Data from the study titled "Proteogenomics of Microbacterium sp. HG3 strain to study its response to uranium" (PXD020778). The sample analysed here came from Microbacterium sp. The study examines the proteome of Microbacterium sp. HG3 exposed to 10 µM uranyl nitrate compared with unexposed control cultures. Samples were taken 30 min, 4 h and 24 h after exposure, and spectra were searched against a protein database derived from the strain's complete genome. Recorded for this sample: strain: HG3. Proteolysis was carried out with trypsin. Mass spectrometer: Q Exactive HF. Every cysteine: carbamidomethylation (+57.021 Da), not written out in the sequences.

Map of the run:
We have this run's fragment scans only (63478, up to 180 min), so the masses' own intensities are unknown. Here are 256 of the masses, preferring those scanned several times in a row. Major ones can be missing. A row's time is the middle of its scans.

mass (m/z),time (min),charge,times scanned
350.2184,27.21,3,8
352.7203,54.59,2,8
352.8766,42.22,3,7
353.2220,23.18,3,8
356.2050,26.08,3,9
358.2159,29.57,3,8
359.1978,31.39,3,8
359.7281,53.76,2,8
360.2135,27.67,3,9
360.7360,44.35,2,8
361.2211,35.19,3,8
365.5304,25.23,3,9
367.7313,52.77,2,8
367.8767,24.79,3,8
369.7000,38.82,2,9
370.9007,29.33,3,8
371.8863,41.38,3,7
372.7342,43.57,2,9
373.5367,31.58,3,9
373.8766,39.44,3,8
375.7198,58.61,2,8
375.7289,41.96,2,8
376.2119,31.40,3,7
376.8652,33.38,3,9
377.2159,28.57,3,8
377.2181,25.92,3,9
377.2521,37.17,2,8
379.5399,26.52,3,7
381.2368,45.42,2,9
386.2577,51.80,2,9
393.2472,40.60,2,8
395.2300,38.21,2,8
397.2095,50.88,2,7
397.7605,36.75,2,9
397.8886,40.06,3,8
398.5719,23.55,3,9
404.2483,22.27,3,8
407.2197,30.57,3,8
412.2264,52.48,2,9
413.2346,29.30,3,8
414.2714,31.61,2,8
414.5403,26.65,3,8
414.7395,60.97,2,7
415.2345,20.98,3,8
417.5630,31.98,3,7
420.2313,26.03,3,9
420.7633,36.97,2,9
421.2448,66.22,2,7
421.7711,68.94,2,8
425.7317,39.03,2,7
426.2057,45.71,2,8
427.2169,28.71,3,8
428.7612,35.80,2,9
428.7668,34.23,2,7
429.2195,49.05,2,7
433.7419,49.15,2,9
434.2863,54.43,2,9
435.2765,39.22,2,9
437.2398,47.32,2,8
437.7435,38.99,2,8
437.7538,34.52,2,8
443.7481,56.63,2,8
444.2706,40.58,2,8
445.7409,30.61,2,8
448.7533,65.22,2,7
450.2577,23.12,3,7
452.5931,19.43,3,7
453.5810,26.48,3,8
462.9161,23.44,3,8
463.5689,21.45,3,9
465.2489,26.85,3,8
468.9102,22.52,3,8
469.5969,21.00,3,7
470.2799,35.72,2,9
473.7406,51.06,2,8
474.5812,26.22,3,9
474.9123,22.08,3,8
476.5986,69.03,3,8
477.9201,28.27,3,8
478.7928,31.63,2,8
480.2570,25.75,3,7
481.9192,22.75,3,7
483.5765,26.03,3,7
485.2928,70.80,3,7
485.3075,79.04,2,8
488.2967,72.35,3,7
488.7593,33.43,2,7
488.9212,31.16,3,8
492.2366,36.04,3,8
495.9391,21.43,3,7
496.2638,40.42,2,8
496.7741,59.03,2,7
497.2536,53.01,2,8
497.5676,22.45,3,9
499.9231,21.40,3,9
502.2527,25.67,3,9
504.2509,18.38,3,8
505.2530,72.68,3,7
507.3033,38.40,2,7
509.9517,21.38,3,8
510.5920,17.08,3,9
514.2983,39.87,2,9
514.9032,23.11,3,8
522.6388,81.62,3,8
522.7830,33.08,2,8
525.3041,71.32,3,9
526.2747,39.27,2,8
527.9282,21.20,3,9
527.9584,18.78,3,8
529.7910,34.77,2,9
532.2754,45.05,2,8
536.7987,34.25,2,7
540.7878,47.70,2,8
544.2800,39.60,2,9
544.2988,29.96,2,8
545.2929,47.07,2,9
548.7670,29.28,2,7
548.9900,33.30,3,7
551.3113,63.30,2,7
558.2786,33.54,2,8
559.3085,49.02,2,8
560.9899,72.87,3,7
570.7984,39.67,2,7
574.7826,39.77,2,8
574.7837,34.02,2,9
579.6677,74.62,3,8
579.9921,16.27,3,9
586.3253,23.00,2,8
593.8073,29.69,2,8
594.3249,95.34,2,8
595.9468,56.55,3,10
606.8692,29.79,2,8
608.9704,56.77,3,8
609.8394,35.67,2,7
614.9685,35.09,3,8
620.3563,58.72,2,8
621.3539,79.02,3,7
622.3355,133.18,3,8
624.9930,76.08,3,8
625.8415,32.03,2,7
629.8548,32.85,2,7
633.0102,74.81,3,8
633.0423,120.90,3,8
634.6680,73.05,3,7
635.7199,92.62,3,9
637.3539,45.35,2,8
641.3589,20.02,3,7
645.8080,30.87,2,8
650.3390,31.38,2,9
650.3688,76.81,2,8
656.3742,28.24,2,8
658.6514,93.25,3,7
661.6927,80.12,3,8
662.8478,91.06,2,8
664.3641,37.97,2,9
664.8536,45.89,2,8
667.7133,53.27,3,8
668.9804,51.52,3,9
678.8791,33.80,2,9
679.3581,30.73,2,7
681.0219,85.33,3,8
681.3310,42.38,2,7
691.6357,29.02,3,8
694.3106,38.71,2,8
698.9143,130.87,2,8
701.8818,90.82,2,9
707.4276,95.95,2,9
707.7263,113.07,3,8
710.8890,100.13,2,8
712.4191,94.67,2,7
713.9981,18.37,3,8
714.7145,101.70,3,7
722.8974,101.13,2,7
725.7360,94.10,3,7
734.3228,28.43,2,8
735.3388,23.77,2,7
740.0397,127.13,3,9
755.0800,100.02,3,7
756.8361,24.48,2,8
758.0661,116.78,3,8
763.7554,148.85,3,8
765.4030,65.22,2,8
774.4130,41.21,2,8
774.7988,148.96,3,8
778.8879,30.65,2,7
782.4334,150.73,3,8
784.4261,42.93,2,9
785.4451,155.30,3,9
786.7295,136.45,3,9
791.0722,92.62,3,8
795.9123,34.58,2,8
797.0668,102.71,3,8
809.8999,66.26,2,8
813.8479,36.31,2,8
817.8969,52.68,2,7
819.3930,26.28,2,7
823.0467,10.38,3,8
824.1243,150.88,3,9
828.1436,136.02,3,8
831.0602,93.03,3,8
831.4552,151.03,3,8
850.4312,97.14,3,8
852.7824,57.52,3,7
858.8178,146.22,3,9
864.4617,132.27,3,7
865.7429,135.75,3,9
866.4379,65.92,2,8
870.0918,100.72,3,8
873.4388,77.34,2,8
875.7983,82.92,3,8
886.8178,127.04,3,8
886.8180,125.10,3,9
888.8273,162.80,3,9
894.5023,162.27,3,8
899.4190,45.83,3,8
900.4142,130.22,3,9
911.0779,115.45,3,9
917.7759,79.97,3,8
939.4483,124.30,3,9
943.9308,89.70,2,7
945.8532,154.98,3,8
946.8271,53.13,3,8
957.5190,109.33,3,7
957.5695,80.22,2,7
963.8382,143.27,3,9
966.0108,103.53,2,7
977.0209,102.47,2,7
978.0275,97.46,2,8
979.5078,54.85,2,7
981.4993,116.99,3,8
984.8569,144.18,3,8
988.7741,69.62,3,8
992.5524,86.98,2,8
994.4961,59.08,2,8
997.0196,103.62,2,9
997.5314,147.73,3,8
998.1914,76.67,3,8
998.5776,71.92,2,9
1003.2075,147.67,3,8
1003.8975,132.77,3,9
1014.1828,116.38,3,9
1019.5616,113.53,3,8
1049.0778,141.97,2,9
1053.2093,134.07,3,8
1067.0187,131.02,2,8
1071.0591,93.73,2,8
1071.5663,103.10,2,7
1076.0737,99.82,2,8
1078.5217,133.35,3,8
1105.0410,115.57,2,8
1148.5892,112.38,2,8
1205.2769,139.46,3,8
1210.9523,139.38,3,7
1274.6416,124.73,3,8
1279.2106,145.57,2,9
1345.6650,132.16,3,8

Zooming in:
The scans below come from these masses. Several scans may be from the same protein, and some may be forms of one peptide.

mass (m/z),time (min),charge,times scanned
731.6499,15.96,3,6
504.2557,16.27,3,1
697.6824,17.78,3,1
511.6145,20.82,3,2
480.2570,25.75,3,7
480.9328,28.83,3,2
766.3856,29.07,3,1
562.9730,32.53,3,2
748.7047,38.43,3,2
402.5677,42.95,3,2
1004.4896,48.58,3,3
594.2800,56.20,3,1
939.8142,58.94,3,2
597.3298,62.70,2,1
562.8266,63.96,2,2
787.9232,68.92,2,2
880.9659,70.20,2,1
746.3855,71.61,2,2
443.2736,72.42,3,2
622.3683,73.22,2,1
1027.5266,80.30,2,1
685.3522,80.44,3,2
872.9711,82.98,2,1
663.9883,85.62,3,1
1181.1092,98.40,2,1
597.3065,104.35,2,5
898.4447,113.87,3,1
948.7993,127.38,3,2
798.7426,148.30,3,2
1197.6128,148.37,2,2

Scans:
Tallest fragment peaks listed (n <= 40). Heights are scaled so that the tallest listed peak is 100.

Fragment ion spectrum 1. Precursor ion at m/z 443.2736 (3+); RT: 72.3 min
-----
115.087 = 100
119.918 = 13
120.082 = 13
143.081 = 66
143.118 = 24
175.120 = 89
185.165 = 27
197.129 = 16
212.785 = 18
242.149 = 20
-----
Matched peaks: {"y1": 175.12, "b2": 143.08, "b3": 242.15, "a2": 115.09}
ID: AAVLESLLSIRR (90%)

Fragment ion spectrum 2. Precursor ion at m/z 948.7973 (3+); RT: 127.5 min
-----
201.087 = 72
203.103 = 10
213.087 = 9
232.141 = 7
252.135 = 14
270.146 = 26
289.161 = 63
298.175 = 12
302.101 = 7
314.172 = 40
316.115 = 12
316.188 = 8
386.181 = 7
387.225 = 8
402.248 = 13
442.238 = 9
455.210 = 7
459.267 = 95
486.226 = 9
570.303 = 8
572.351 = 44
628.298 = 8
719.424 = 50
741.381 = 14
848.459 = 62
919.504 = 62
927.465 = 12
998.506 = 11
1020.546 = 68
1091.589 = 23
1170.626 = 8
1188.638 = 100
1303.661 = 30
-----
Matched peaks: {"y2": 232.14, "y3": 289.16, "y4": 402.25, "y5": 459.27, "y6": 572.35, "y7": 719.42, "y8": 848.46, "y9": 919.50, "y10": 1020.55, "y11": 1091.59, "y12": 1188.64, "y13": 1303.66, "b2": 201.09, "b3": 314.17, "b8": 741.38, "b9": 927.47, "b10": 998.51, "y5-NH3": 442.24, "y12-H2O": 1170.63, "internal DP": 213.09, "internal PAT-H2O": 252.14, "internal PAT": 270.15, "internal DDA": 302.10, "internal DAE": 316.12, "internal AGAW": 386.18}
ID: AELLDAGAWALDDAEDPATAEFLGLGGR (99%)

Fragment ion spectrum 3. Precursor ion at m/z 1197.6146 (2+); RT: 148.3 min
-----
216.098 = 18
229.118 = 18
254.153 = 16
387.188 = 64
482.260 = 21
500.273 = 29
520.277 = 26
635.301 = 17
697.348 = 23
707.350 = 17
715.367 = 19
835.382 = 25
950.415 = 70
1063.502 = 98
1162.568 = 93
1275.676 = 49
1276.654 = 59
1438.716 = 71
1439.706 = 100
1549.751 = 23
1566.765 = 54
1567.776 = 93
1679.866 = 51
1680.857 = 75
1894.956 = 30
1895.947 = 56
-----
Matched peaks: {"y4": 520.28, "y5": 635.30, "y7": 835.38, "y8": 950.42, "y9": 1063.50, "y10": 1162.57, "y12": 1438.72, "y13": 1566.77, "y14": 1679.87, "y16": 1894.96, "b4": 387.19, "b5": 500.27, "b7": 715.37, "y13-NH3": 1549.75, "b3-H2O": 254.15, "b5-H2O": 482.26, "b7-H2O": 697.35, "internal SQ": 216.10, "internal LD": 229.12, "y13 iso1": 1567.78, "y14 iso1": 1680.86, "y16 iso1": 1895.95}
ID: GTLDLSQLQYLVLDEADEMLK (99%)
Protein: ATP-dependent RNA helicase DeaD (deaD, A0AAD4A0C5, Microbacterium maritypicum)

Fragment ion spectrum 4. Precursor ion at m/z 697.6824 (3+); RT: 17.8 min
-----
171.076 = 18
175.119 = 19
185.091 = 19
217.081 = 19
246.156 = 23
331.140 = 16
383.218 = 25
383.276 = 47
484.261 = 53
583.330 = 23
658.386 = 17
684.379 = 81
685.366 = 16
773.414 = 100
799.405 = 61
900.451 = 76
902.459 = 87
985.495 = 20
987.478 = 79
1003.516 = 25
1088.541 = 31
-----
Matched peaks: {"y1": 175.12, "y2": 246.16, "y3": 383.22, "y4": 484.26, "y5": 583.33, "y6": 684.38, "y7": 799.41, "y8": 900.45, "y9": 987.48, "y10": 1088.54, "b3": 383.28, "b6": 658.39, "b7": 773.41, "b8": 902.46, "b9-H2O": 985.50, "internal TD": 217.08}
ID: RLISSTDETTSTDTVTHAR (99%)

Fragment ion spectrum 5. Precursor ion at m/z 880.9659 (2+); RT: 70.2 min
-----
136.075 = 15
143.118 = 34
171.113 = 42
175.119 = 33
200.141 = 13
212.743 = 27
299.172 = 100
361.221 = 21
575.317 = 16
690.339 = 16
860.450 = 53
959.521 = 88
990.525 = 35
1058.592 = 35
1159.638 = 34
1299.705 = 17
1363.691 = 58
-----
Matched peaks: {"y1": 175.12, "y3": 361.22, "y5": 575.32, "y6": 690.34, "y8": 860.45, "y9": 959.52, "y10": 1058.59, "y11": 1159.64, "y13": 1363.69, "b2": 171.11, "b3": 299.17, "a2": 143.12}
ID: AVQVGM(ox)TVVGLDVDSVR (99%)

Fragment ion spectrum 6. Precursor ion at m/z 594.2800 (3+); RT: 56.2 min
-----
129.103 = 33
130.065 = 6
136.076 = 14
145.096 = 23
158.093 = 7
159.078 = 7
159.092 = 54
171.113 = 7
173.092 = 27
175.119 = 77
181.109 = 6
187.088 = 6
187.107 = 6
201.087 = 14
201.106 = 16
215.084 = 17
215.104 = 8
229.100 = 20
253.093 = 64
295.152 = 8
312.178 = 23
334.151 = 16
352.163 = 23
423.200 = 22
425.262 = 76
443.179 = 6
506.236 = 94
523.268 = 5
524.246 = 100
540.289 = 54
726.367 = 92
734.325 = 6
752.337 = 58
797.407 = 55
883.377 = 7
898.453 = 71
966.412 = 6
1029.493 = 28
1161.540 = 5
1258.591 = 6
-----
Matched peaks: {"y1": 175.12, "y2": 312.18, "y3": 425.26, "y4": 540.29, "y5": 726.37, "y6": 797.41, "y7": 898.45, "y8": 1029.49, "b2": 253.09, "b3": 352.16, "b4": 423.20, "b5": 524.25, "b7": 752.34, "b8": 883.38, "y1-NH3": 158.09, "y2-NH3": 295.15, "y4-NH3": 523.27, "b3-H2O": 334.15, "b5-H2O": 506.24, "b7-H2O": 734.33, "b9-H2O": 966.41, "internal AT-CO": 145.10, "internal VA": 171.11, "internal AT": 173.09, "internal DV-CO": 187.11, "internal PM-CO": 201.11, "internal DV": 215.10, "internal PM": 229.10, "Imm-W": 159.09}
ID: HDVATPMMTAWDLHR (99%)

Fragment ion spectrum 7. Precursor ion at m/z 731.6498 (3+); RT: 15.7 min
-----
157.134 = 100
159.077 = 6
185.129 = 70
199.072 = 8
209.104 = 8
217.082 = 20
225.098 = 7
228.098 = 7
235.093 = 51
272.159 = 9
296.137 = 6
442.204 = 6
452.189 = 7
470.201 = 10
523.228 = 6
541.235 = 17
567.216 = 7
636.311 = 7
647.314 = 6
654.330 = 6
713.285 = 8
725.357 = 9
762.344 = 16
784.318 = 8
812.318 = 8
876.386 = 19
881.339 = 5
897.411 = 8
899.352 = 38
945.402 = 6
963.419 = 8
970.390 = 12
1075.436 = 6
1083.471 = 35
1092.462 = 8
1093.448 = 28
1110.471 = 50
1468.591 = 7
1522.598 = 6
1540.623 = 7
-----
Matched peaks: {"y2": 235.09, "y9": 1110.47, "y13": 1468.59, "b2": 185.13, "b3": 272.16, "b7": 654.33, "b8": 725.36, "b10": 897.41, "b12": 1083.47, "y2-H2O": 217.08, "y9-H2O": 1092.46, "y9-NH3": 1093.45, "y14-NH3": 1522.60, "b7-H2O": 636.31, "a2": 157.13, "internal AS": 159.08, "internal HA": 209.10, "internal SH": 225.10, "internal ASH": 296.14, "internal PYRTE": 647.31, "internal PYRTED": 762.34}
ID: LASSASHAGDADPYRTEDNSE (90%)

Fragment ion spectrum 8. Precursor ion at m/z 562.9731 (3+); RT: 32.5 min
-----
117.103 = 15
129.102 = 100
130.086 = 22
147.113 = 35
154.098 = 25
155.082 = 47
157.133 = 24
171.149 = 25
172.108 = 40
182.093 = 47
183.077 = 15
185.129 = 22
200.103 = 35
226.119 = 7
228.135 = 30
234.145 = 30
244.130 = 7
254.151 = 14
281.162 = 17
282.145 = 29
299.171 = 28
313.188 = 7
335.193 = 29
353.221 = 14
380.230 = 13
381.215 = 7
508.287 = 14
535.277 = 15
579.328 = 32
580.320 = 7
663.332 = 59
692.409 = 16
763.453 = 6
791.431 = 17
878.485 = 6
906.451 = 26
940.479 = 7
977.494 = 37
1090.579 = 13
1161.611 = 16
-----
Matched peaks: {"y1": 147.11, "y2": 234.15, "y3": 335.19, "y5": 535.28, "y7": 663.33, "y8": 791.43, "y9": 906.45, "y10": 977.49, "y11": 1090.58, "y12": 1161.61, "b2": 200.10, "b3": 299.17, "y1-H2O": 129.10, "y1-NH3": 130.09, "b2-H2O": 182.09, "b2-NH3": 183.08, "b3-H2O": 281.16, "b3-NH3": 282.15, "b4-H2O": 380.23, "b4-NH3": 381.22, "b5-H2O": 508.29, "b6-H2O": 579.33, "b7-H2O": 692.41, "b8-H2O": 763.45, "b9-H2O": 878.49, "a2": 172.11, "internal AL-CO": 157.13, "internal AL": 185.13, "internal VQ": 228.14, "internal DK": 244.13, "internal QAL": 313.19}
ID: QAVVQALADKGAAETSK (99%)

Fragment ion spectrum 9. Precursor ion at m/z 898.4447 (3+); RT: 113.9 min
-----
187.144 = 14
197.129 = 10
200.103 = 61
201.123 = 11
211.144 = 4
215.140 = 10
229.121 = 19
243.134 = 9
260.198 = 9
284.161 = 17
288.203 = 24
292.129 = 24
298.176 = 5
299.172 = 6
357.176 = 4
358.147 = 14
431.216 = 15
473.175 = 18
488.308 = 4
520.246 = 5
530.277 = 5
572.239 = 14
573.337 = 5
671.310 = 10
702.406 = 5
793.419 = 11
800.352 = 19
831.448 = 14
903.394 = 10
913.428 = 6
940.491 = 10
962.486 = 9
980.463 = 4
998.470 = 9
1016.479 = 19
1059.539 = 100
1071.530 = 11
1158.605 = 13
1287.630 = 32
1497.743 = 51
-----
Matched peaks: {"y2": 260.20, "y4": 488.31, "y6": 702.41, "y7": 831.45, "y8": 962.49, "y9": 1059.54, "y10": 1158.61, "b4": 431.22, "b5": 530.28, "b8": 903.39, "b9": 1016.48, "y13-NH3": 1497.74, "b3-H2O": 284.16, "b9-H2O": 998.47, "internal TL-CO": 187.14, "internal VP": 197.13, "internal EV-CO": 201.12, "internal TL": 215.14, "internal EV": 229.12, "internal LE": 243.13, "internal YQ": 292.13, "internal QVE": 357.18, "internal PMEDV": 572.24, "internal PMEDVV": 671.31}
ID: STLEVEDEIYQVEVPMEDVVEIK (99%)
Probable second peptide in the scan: AQVPLSEMFGYIGDLR (2+), giving b2 200.10, y2 288.20, b3 299.17, y5 573.34, y7 793.42, y8 940.49, y9 1071.53

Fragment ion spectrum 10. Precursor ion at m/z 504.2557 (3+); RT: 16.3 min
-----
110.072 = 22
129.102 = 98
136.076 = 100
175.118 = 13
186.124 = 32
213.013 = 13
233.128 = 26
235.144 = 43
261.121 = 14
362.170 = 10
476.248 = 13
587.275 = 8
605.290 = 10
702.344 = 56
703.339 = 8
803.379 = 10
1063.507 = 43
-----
Matched peaks: {"y1": 175.12, "y4": 476.25, "y5": 605.29, "y6": 702.34, "y7": 803.38, "y9": 1063.51, "y5-H2O": 587.28, "a2": 235.14, "internal GK": 186.12, "internal PYT": 362.17, "Imm-Y": 136.08}
ID: VYGKPYTPEEATR (99%)
Protein: Nucleoside triphosphate pyrophosphatase (F6W70_15265, A0AAD3ZYX3, Microbacterium maritypicum)

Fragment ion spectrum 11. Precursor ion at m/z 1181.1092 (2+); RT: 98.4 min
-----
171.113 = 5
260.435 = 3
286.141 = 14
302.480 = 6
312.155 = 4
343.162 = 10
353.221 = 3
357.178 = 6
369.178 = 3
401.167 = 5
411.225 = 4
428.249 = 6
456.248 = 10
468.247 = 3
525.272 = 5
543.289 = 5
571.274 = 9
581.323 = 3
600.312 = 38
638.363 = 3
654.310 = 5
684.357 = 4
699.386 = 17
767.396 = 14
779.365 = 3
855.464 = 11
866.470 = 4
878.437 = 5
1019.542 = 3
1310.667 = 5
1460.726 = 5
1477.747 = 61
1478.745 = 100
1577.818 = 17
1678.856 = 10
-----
Matched peaks: {"y6": 543.29, "y7": 600.31, "y8": 699.39, "y10": 855.46, "y16": 1477.75, "b2": 171.11, "b3": 286.14, "b4": 343.16, "b5": 456.25, "b6": 571.27, "b7": 684.36, "y16-NH3": 1460.73, "b8-H2O": 767.40, "b9-H2O": 866.47, "a5": 428.25, "internal VVGP": 353.22, "internal DGID": 401.17, "y16 iso1": 1478.75}
ID: AVDGIDLTVPAGSFYGVVGPNGAGK (90%)
Protein: ATP-binding cassette domain-containing protein (PWF71_05685, A0AAJ5VDD9, Microbacterium maritypicum)

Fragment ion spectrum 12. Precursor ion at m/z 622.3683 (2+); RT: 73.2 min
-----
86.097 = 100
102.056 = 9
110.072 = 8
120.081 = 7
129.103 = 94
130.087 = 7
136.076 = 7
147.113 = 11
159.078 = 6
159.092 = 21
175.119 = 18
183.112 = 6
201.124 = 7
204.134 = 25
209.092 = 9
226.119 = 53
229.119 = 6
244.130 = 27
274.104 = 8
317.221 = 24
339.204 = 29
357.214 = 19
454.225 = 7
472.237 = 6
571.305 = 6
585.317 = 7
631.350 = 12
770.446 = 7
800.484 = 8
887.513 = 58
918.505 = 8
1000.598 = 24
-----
Matched peaks: {"y1": 147.11, "y2": 204.13, "y3": 317.22, "y8": 800.48, "y9": 887.51, "y10": 1000.60, "b2": 244.13, "b3": 357.21, "y1-H2O": 129.10, "y1-NH3": 130.09, "b2-H2O": 226.12, "b3-H2O": 339.20, "internal SA": 159.08, "internal LS-H2O": 183.11, "internal LS": 201.12, "Imm-L/I": 86.10, "Imm-E": 102.06}
ID: DKLSAIEAVLGK (99%)
Protein: UvrABC system protein C (uvrC, A0A4Y4B2Y4, Microbacterium maritypicum)

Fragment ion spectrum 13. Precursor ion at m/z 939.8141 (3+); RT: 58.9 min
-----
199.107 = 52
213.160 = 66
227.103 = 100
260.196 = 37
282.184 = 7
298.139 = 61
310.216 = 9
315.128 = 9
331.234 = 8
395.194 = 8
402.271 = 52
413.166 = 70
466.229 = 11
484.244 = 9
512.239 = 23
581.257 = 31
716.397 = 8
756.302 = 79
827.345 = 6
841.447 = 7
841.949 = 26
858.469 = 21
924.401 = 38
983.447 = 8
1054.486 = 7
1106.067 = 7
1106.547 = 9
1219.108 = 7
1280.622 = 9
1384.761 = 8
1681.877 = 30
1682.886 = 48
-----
Matched peaks: {"y2": 260.20, "y3": 331.23, "y4": 402.27, "y7": 716.40, "y9": 858.47, "y17": 1681.88, "y17++": 841.45, "y22++": 1106.07, "y24++": 1219.11, "b2": 213.16, "b3": 310.22, "internal LPA": 282.18, "internal APE": 298.14, "internal AQD": 315.13, "internal PAPE": 395.19, "internal PEAD": 413.17, "internal PAPEA": 466.23, "internal PEADV": 512.24, "internal PAPEAD": 581.26, "y17 iso1": 1682.89}
ID: LVPAPEADVEDPSLPARSDAAAQDAAIK (90%)

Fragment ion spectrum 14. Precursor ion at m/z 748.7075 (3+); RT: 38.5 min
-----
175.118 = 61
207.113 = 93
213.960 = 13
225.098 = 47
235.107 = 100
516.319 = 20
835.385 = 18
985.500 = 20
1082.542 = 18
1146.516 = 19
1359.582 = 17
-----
Matched peaks: {"y1": 175.12, "y4": 516.32, "y7": 835.39, "y10": 1146.52, "b2": 235.11, "b10": 985.50, "a2": 207.11, "internal SH": 225.10}
ID: AYVSHGGTVILSSHGM(ox)DLVER (90%)
Protein: ATP-binding cassette domain-containing protein (PWF71_05685, A0AAJ5VDD9, Microbacterium maritypicum)

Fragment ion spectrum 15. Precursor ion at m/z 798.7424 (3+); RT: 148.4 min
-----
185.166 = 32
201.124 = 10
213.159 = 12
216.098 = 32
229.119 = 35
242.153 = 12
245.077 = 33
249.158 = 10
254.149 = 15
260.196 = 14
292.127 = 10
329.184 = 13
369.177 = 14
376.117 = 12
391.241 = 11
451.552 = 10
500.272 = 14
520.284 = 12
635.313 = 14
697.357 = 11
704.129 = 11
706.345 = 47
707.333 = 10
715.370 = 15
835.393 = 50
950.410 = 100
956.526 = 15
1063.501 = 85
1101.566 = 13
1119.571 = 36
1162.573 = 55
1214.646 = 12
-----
The same neutral mass as scan 3, in a different charge state and at about the same time. Shared peaks include that scan's b5, b7, y4, y5, y7, y8, y9 and y10.
Matched peaks: {"y2": 260.20, "y3": 391.24, "y4": 520.28, "y5": 635.31, "y6": 706.35, "y7": 835.39, "y8": 950.41, "y9": 1063.50, "y10": 1162.57, "b5": 500.27, "b7": 715.37, "b10": 1119.57, "b3-H2O": 254.15, "b4-H2O": 369.18, "b7-H2O": 697.36, "b10-H2O": 1101.57, "b11-H2O": 1214.65, "internal LV-CO": 185.17, "internal LS": 201.12, "internal LV": 213.16, "internal SQ": 216.10, "internal LD": 229.12, "internal QL": 242.15, "internal DE": 245.08, "internal LSQ": 329.18, "internal DEM": 376.12}
ID: GTLDLSQLQYLVLDEADEMLK (99%)
Protein: ATP-dependent RNA helicase DeaD (deaD, A0AAD4A0C5, Microbacterium maritypicum)

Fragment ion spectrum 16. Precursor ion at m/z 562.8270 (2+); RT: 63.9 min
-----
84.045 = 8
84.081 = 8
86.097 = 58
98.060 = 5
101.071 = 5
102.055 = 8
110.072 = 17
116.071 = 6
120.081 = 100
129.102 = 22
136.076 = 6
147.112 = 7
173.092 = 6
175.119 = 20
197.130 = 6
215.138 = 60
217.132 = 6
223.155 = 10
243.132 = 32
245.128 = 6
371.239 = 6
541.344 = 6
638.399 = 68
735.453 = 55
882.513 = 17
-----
Matched peaks: {"y1": 175.12, "y3": 371.24, "y5": 541.34, "y6": 638.40, "y7": 735.45, "y8": 882.51, "b2": 243.13, "a1": 102.06, "a2": 215.14, "internal VP": 197.13, "internal FP-CO": 217.13, "internal FP": 245.13, "Imm-E-H2O": 84.05, "Imm-L/I": 86.10, "Imm-F": 120.08}
ID: EIFPPAVPVR (99%)

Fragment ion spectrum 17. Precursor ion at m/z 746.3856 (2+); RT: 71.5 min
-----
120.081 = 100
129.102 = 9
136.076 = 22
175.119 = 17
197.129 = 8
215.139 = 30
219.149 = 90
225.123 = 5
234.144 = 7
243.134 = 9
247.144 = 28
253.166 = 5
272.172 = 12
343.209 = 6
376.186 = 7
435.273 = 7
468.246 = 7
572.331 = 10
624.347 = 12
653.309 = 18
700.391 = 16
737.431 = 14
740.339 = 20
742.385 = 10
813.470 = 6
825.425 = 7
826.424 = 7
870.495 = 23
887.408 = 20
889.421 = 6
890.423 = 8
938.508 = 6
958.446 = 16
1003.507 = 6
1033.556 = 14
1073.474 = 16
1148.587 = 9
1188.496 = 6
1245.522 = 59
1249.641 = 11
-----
Matched peaks: {"y1": 175.12, "y3": 435.27, "y4": 572.33, "y5": 700.39, "y6": 813.47, "y7": 870.50, "y8": 1033.56, "y9": 1148.59, "y10": 1249.64, "b2": 243.13, "b2-H2O": 225.12, "a2": 215.14, "Imm-F": 120.08, "Imm-Y": 136.08}
ID: ELTDYGIQHFLR (99%)
Protein: Serine/threonine protein phosphatase (MLI01_13900, A0A4Y4B3U9, Microbacterium maritypicum)

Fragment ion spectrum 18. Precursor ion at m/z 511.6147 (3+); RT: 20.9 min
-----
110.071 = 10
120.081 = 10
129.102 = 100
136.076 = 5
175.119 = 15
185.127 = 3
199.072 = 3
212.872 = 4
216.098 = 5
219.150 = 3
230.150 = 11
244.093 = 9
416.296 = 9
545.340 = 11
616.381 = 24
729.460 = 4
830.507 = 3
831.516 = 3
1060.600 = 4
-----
Matched peaks: {"y1": 175.12, "y3": 416.30, "y4": 545.34, "y5": 616.38, "y6": 729.46, "y7": 830.51, "y9": 1060.60, "b2": 230.15, "y7 iso1": 831.52}
ID: TKNETETLAEKLR (99%)
Protein: ATP-dependent RNA helicase DeaD (deaD, A0AAD4A0C5, Microbacterium maritypicum)

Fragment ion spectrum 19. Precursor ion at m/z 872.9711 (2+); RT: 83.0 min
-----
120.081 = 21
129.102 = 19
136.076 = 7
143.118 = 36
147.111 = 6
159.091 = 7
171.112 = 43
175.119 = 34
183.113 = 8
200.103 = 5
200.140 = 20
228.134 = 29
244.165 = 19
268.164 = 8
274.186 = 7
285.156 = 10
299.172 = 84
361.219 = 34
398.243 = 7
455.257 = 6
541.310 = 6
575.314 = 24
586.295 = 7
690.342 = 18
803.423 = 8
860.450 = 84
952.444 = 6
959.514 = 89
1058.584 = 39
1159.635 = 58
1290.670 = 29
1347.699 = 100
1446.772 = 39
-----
Against scan 5, this peptide measures about 15.99 Da lighter. The peaks in common include that scan's y1, y3, y5, y6, y8, y9, y10 and y11. Moved by the same mass: that scan's y13 to 1347.70.
Matched peaks: {"y1": 175.12, "y2": 274.19, "y3": 361.22, "y5": 575.31, "y6": 690.34, "y7": 803.42, "y8": 860.45, "y9": 959.51, "y10": 1058.58, "y11": 1159.64, "y12": 1290.67, "y13": 1347.70, "y14": 1446.77, "b2": 171.11, "b3": 299.17, "b4": 398.24, "b5": 455.26, "b6": 586.30, "a2": 143.12, "internal VQ-CO": 200.14, "internal VQ": 228.13, "internal QVG": 285.16}
ID: AVQVGMTVVGLDVDSVR (99%)

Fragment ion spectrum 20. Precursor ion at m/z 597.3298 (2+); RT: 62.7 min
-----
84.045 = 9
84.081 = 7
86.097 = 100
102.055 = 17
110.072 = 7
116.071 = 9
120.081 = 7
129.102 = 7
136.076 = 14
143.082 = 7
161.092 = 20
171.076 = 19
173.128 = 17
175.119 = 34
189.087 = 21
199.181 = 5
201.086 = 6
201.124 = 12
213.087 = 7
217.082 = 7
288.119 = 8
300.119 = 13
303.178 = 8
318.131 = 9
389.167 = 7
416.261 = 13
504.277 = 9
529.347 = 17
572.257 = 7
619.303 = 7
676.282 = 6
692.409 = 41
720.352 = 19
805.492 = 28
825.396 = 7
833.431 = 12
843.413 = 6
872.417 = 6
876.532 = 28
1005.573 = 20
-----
Matched peaks: {"y1": 175.12, "y2": 303.18, "y3": 416.26, "y4": 529.35, "y5": 692.41, "y6": 805.49, "y7": 876.53, "y8": 1005.57, "b2": 189.09, "b3": 318.13, "b4": 389.17, "b2-H2O": 171.08, "b3-H2O": 300.12, "a2": 161.09, "internal EA": 201.09, "internal SE": 217.08, "internal SEA": 288.12, "Imm-E-H2O": 84.05, "Imm-L/I": 86.10, "Imm-E": 102.06, "Imm-Y": 136.08}
ID: TSEALYLLQR (99%)
Protein: UvrABC system protein C (uvrC, A0A4Y4B2Y4, Microbacterium maritypicum)

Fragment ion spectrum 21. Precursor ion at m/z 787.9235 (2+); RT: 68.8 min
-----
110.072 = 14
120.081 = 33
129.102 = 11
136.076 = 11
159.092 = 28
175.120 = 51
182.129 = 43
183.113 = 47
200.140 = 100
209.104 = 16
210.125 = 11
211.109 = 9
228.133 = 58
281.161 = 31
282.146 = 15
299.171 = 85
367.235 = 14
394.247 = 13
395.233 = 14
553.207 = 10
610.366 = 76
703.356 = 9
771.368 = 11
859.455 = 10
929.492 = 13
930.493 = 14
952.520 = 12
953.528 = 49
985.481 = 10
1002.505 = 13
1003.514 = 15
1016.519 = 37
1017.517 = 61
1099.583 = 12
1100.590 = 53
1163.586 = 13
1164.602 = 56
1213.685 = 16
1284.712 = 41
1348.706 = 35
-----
Matched peaks: {"y1": 175.12, "y5": 610.37, "y8": 929.49, "y9": 1016.52, "y10": 1163.59, "b2": 228.13, "b3": 299.17, "y9-CH4SO": 952.52, "y10-CH4SO": 1099.58, "b2-H2O": 210.13, "b2-NH3": 211.11, "b3-H2O": 281.16, "b3-NH3": 282.15, "b4-H2O": 394.25, "b4-NH3": 395.23, "a2": 200.14, "Imm-F": 120.08, "y8 iso1": 930.49}
ID: QVALFSATM(ox)PPQIR (99%)
Protein: ATP-dependent RNA helicase DeaD (deaD, A0AAD4A0C5, Microbacterium maritypicum)

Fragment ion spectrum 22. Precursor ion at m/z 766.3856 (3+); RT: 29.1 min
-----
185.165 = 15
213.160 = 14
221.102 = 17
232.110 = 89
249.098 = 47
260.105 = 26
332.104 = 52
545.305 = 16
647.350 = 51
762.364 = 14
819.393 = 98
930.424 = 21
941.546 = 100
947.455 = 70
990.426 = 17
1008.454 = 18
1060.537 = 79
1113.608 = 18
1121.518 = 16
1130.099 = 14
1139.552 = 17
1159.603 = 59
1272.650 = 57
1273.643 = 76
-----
Matched peaks: {"y6": 647.35, "y7": 762.36, "y8": 819.39, "y9": 947.46, "y10": 1060.54, "y11": 1159.60, "y9-NH3": 930.42, "b2-NH3": 249.10, "b11-NH3": 1121.52, "internal IV-CO": 185.17, "internal IV": 213.16}
ID: QHGGETNTSLIVLQGDGSEKAR (90%)

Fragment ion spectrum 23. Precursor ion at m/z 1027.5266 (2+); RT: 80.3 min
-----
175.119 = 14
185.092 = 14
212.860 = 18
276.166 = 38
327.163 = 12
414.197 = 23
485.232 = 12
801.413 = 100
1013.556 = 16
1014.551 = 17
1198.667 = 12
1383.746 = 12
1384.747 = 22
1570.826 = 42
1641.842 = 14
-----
Matched peaks: {"y1": 175.12, "y2": 276.17, "y7": 801.41, "y9": 1013.56, "y13": 1383.75, "b2": 185.09, "b5": 414.20, "b6": 485.23, "internal PSAA": 327.16, "y9 iso1": 1014.55}
ID: SPSAAAGEGEALLVPVVDDTR (90%)
Protein: FHA domain-containing protein (MLI01_16230, A0A4Y4B4R6, Microbacterium maritypicum)

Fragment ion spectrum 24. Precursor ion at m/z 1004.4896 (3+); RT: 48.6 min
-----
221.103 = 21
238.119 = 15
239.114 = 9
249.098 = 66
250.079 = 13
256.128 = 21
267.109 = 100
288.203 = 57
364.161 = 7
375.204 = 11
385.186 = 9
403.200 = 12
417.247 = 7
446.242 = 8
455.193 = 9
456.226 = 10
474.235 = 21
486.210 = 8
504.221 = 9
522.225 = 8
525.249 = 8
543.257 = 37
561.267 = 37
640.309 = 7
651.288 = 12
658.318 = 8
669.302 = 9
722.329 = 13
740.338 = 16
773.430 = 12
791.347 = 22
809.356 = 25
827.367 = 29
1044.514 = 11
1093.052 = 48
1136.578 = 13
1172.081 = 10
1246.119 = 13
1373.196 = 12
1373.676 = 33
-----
Matched peaks: {"y2": 288.20, "y3": 417.25, "y6": 773.43, "y20++": 1044.51, "y21++": 1093.05, "y22++": 1136.58, "y23++": 1172.08, "y27++": 1373.20, "b2": 267.11, "b3": 364.16, "b5": 522.23, "b6": 669.30, "b7": 740.34, "b8": 827.37, "y9-NH3++": 561.27, "b2-H2O": 249.10, "b5-H2O": 504.22, "b6-H2O": 651.29, "b7-H2O": 722.33, "b8-H2O": 809.36, "a2": 239.11, "internal PGT-H2O": 238.12, "internal PGT": 256.13, "internal PGTF": 403.20, "internal PGTFA": 474.24}
ID: EHPGTFASPPPAVTPASSAASYDRAEEIR (90%)

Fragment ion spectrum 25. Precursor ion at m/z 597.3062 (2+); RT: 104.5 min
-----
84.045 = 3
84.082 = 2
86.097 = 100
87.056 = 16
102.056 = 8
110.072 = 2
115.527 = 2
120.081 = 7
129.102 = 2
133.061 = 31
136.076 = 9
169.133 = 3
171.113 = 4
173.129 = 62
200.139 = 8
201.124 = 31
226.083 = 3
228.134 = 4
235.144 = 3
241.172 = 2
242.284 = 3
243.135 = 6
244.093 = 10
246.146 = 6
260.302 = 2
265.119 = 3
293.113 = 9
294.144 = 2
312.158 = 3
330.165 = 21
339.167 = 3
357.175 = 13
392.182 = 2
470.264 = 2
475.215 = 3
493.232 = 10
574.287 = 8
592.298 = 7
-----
Matched peaks: {"y2": 133.06, "y3": 246.15, "b2": 201.12, "b3": 330.17, "b4": 493.23, "b5": 592.30, "y3-H2O": 228.13, "b3-H2O": 312.16, "b4-H2O": 475.22, "b5-H2O": 574.29, "a2": 173.13, "internal LG": 171.11, "internal EN-H2O": 226.08, "internal IE": 243.14, "internal EN": 244.09, "internal EY-CO": 265.12, "internal EY": 293.11, "internal LEN-H2O": 339.17, "internal LEN": 357.18, "internal EYV": 392.18, "internal LENL": 470.26, "Imm-E-H2O": 84.05, "Imm-L/I": 86.10, "Imm-N": 87.06, "Imm-E": 102.06, "Imm-Y": 136.08}
ID: SIEYVLENLGG (99%)

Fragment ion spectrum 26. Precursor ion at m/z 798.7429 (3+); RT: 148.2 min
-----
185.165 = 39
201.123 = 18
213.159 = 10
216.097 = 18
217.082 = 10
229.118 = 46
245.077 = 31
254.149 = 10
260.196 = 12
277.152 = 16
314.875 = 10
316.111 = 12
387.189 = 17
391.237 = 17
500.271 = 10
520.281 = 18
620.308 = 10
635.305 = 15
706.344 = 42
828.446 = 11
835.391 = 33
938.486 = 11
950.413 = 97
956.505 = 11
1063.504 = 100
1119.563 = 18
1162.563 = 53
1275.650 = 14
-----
Same precursor as scan 15 and at about the same time. Shared peaks include scan 15's y3, y4, y5, y6, y7, y8, y9 and y10.
Matched peaks: {"y2": 260.20, "y3": 391.24, "y4": 520.28, "y5": 635.31, "y6": 706.34, "y7": 835.39, "y8": 950.41, "y9": 1063.50, "y10": 1162.56, "y11": 1275.65, "b4": 387.19, "b5": 500.27, "b8": 828.45, "b9": 956.51, "b10": 1119.56, "b3-H2O": 254.15, "b9-H2O": 938.49, "internal LV-CO": 185.17, "internal LS": 201.12, "internal LV": 213.16, "internal SQ": 216.10, "internal DE-CO": 217.08, "internal LD": 229.12, "internal DE": 245.08}
ID: GTLDLSQLQYLVLDEADEMLK (99%)
Protein: ATP-dependent RNA helicase DeaD (deaD, A0AAD4A0C5, Microbacterium maritypicum)

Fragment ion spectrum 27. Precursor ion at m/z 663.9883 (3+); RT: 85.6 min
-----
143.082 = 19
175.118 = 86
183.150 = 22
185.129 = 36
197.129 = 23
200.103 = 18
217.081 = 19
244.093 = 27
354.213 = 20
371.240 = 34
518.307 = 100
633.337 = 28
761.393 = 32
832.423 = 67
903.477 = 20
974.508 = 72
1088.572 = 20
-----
Matched peaks: {"y1": 175.12, "y3": 371.24, "y4": 518.31, "y5": 633.34, "y6": 761.39, "y7": 832.42, "y8": 903.48, "y9": 974.51, "b3": 244.09, "y3-NH3": 354.21, "internal AA": 143.08, "internal IA": 185.13, "internal PV": 197.13, "internal AQ": 200.10, "internal DT": 217.08}
ID: GADTDDSAAVIAAAQDFPVR (90%)

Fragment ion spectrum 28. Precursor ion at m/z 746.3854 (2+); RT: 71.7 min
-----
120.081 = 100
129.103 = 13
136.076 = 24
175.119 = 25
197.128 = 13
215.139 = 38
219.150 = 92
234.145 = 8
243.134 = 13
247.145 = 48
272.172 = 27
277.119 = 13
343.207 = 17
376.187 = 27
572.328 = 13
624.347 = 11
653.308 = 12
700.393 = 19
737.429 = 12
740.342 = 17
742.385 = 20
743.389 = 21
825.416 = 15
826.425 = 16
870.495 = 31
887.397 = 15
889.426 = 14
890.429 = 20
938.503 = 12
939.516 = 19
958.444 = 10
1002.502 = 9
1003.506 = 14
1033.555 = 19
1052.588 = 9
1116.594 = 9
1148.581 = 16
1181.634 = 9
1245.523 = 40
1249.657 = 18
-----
The same precursor as scan 17 and at about the same time. Shared peaks include scan 17's b2, y1, y4, y5, y7, y8, y9 and y10.
Matched peaks: {"y1": 175.12, "y4": 572.33, "y5": 700.39, "y7": 870.50, "y8": 1033.56, "y9": 1148.58, "y10": 1249.66, "b2": 243.13, "a2": 215.14, "Imm-F": 120.08, "Imm-Y": 136.08}
ID: ELTDYGIQHFLR (99%)
Protein: Serine/threonine protein phosphatase (MLI01_13900, A0A4Y4B3U9, Microbacterium maritypicum)

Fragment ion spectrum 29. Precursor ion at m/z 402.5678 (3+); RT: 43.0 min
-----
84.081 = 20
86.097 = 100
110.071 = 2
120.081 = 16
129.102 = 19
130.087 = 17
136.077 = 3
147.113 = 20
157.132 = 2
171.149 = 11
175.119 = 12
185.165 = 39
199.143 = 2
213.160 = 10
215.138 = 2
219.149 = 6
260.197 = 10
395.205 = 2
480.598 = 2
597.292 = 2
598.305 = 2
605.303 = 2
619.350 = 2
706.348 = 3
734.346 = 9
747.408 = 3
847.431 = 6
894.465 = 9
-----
Matched peaks: {"y1": 147.11, "y2": 260.20, "y6": 747.41, "y7": 894.47, "b2": 213.16, "y1-H2O": 129.10, "y1-NH3": 130.09, "a2": 185.17, "internal VV-CO": 171.15, "internal VV": 199.14, "Imm-K-NH3": 84.08, "Imm-L/I": 86.10, "Imm-F": 120.08}
ID: LVVFSRDELK (99%)

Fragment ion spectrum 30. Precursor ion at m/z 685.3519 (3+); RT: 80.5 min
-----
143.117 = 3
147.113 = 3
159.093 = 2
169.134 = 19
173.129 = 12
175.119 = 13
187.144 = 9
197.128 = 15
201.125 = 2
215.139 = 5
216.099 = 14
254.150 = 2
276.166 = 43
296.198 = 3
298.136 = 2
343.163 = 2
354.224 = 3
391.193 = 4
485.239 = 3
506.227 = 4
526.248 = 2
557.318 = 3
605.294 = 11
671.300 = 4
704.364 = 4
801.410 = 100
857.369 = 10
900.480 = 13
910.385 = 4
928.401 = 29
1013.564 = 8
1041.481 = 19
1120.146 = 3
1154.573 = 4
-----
The same neutral mass as scan 23, in a different charge state and at about the same time. The peaks in common include scan 23's b6, y1, y2, y7 and y9.
Matched peaks: {"y1": 175.12, "y2": 276.17, "y3": 391.19, "y4": 506.23, "y5": 605.29, "y6": 704.36, "y7": 801.41, "y8": 900.48, "y9": 1013.56, "b4": 343.16, "b6": 485.24, "b8": 671.30, "b10": 857.37, "b11": 928.40, "b12": 1041.48, "b13": 1154.57, "b11-H2O": 910.39, "internal VP-CO": 169.13, "internal VP": 197.13, "internal VPV": 296.20, "internal PVVDD": 526.25}
ID: SPSAAAGEGEALLVPVVDDTR (99%)
Protein: FHA domain-containing protein (MLI01_16230, A0A4Y4B4R6, Microbacterium maritypicum)

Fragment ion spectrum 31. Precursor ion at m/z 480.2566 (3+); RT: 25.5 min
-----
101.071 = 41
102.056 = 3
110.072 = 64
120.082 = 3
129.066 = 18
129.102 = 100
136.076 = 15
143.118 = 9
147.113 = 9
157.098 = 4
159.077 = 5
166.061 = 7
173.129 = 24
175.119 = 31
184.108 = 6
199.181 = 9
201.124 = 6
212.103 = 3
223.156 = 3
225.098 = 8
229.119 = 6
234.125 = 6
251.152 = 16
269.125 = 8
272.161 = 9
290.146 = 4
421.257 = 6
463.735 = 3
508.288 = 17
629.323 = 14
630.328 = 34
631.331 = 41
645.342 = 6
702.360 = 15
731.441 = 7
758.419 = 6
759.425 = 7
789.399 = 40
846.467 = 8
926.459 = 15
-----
Matched peaks: {"y1": 175.12, "y3": 421.26, "y4": 508.29, "y5": 645.34, "y6": 702.36, "y7": 789.40, "y8": 926.46, "y8++": 463.74, "b2": 129.07, "b3-H2O": 212.10, "b4-H2O": 269.13, "a2": 101.07, "internal TG": 159.08, "internal LH-CO": 223.16, "internal HS": 225.10, "internal LH": 251.15, "internal TGI": 272.16, "Imm-H": 110.07, "Imm-F": 120.08}
ID: GATGILHSGHSVFR (99%)
Protein: Nucleoside triphosphate pyrophosphatase (F6W70_15265, A0AAD3ZYX3, Microbacterium maritypicum)

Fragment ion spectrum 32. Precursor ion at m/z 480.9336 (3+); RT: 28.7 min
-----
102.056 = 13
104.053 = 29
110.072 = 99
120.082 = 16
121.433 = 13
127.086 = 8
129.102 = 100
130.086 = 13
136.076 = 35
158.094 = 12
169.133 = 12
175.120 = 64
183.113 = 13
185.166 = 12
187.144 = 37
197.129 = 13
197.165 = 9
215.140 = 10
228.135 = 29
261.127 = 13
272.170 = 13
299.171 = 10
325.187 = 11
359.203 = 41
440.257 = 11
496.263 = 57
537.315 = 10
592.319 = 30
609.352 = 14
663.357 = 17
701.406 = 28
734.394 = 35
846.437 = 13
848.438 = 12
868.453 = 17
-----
Matched peaks: {"y1": 175.12, "y2": 272.17, "y3": 359.20, "y4": 496.26, "y5": 609.35, "y8": 868.45, "b7": 701.41, "y1-NH3": 158.09, "y5-NH3": 592.32, "internal IM(ox)": 261.13, "Imm-M": 104.05, "Imm-H": 110.07}
ID: KIM(ox)LAGAMIHSPR (98%)
Protein: ATP-binding cassette domain-containing protein (PWF71_05685, A0AAJ5VDD9, Microbacterium maritypicum)

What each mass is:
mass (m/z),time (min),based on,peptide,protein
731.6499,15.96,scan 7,LASSASHAGDADPYRTEDNSE,-
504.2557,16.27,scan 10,VYGKPYTPEEATR,Nucleoside triphosphate pyrophosphatase (A0AAD3ZYX3)
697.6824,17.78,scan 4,RLISSTDETTSTDTVTHAR,-
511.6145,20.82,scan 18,TKNETETLAEKLR,deaD
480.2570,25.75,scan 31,GATGILHSGHSVFR,Nucleoside triphosphate pyrophosphatase (A0AAD3ZYX3)
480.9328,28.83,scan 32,KIM(ox)LAGAMIHSPR,ATP-binding cassette domain-containing protein (A0AAJ5VDD9)
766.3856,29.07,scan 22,QHGGETNTSLIVLQGDGSEKAR,-
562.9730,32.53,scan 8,QAVVQALADKGAAETSK,-
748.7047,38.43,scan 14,AYVSHGGTVILSSHGM(ox)DLVER,ATP-binding cassette domain-containing protein (A0AAJ5VDD9)
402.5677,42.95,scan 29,LVVFSRDELK,-
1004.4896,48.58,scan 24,EHPGTFASPPPAVTPASSAASYDRAEEIR,-
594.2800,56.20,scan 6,HDVATPMMTAWDLHR,-
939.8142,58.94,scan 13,LVPAPEADVEDPSLPARSDAAAQDAAIK,-
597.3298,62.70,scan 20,TSEALYLLQR,uvrC
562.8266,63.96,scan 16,EIFPPAVPVR,-
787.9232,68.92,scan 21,QVALFSATM(ox)PPQIR,deaD
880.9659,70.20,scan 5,AVQVGM(ox)TVVGLDVDSVR,-
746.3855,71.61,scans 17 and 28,ELTDYGIQHFLR,Serine/threonine protein phosphatase (A0A4Y4B3U9)
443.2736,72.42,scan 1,AAVLESLLSIRR,-
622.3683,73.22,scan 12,DKLSAIEAVLGK,uvrC
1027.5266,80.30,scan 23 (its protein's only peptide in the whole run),SPSAAAGEGEALLVPVVDDTR,FHA domain-containing protein (A0A4Y4B4R6) (rests on one peptide)
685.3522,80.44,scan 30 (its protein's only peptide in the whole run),SPSAAAGEGEALLVPVVDDTR,FHA domain-containing protein (A0A4Y4B4R6) (rests on one peptide)
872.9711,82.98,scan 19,AVQVGMTVVGLDVDSVR,-
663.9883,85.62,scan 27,GADTDDSAAVIAAAQDFPVR,-
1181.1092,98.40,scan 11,AVDGIDLTVPAGSFYGVVGPNGAGK,ATP-binding cassette domain-containing protein (A0AAJ5VDD9)
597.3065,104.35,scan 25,SIEYVLENLGG,-
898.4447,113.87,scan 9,STLEVEDEIYQVEVPMEDVVEIK,-
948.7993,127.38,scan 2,AELLDAGAWALDDAEDPATAEFLGLGGR,-
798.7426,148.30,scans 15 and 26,GTLDLSQLQYLVLDEADEMLK,deaD
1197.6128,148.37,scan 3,GTLDLSQLQYLVLDEADEMLK,deaD

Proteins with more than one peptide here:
- Scans 3, 15, 18, 21 and 26: 3 peptides of ATP-dependent RNA helicase DeaD (deaD, A0AAD4A0C5, Microbacterium maritypicum). These scans cover residues 150-170, 189-202 and 261-273 of its 608 residues.
- Scans 10 and 31: 2 peptides of Nucleoside triphosphate pyrophosphatase (F6W70_15265, A0AAD3ZYX3, Microbacterium maritypicum). These scans cover residues 91-103 and 110-123 of its 212 residues.
- Scans 11, 14 and 32: 3 peptides of ATP-binding cassette domain-containing protein (PWF71_05685, A0AAJ5VDD9, Microbacterium maritypicum). These scans cover residues 412-436, 536-548 and 573-593 of its 646 residues.
- Scans 12 and 20: 2 peptides of UvrABC system protein C (uvrC, A0A4Y4B2Y4, Microbacterium maritypicum). These scans cover residues 235-246 and 547-556 of its 634 residues.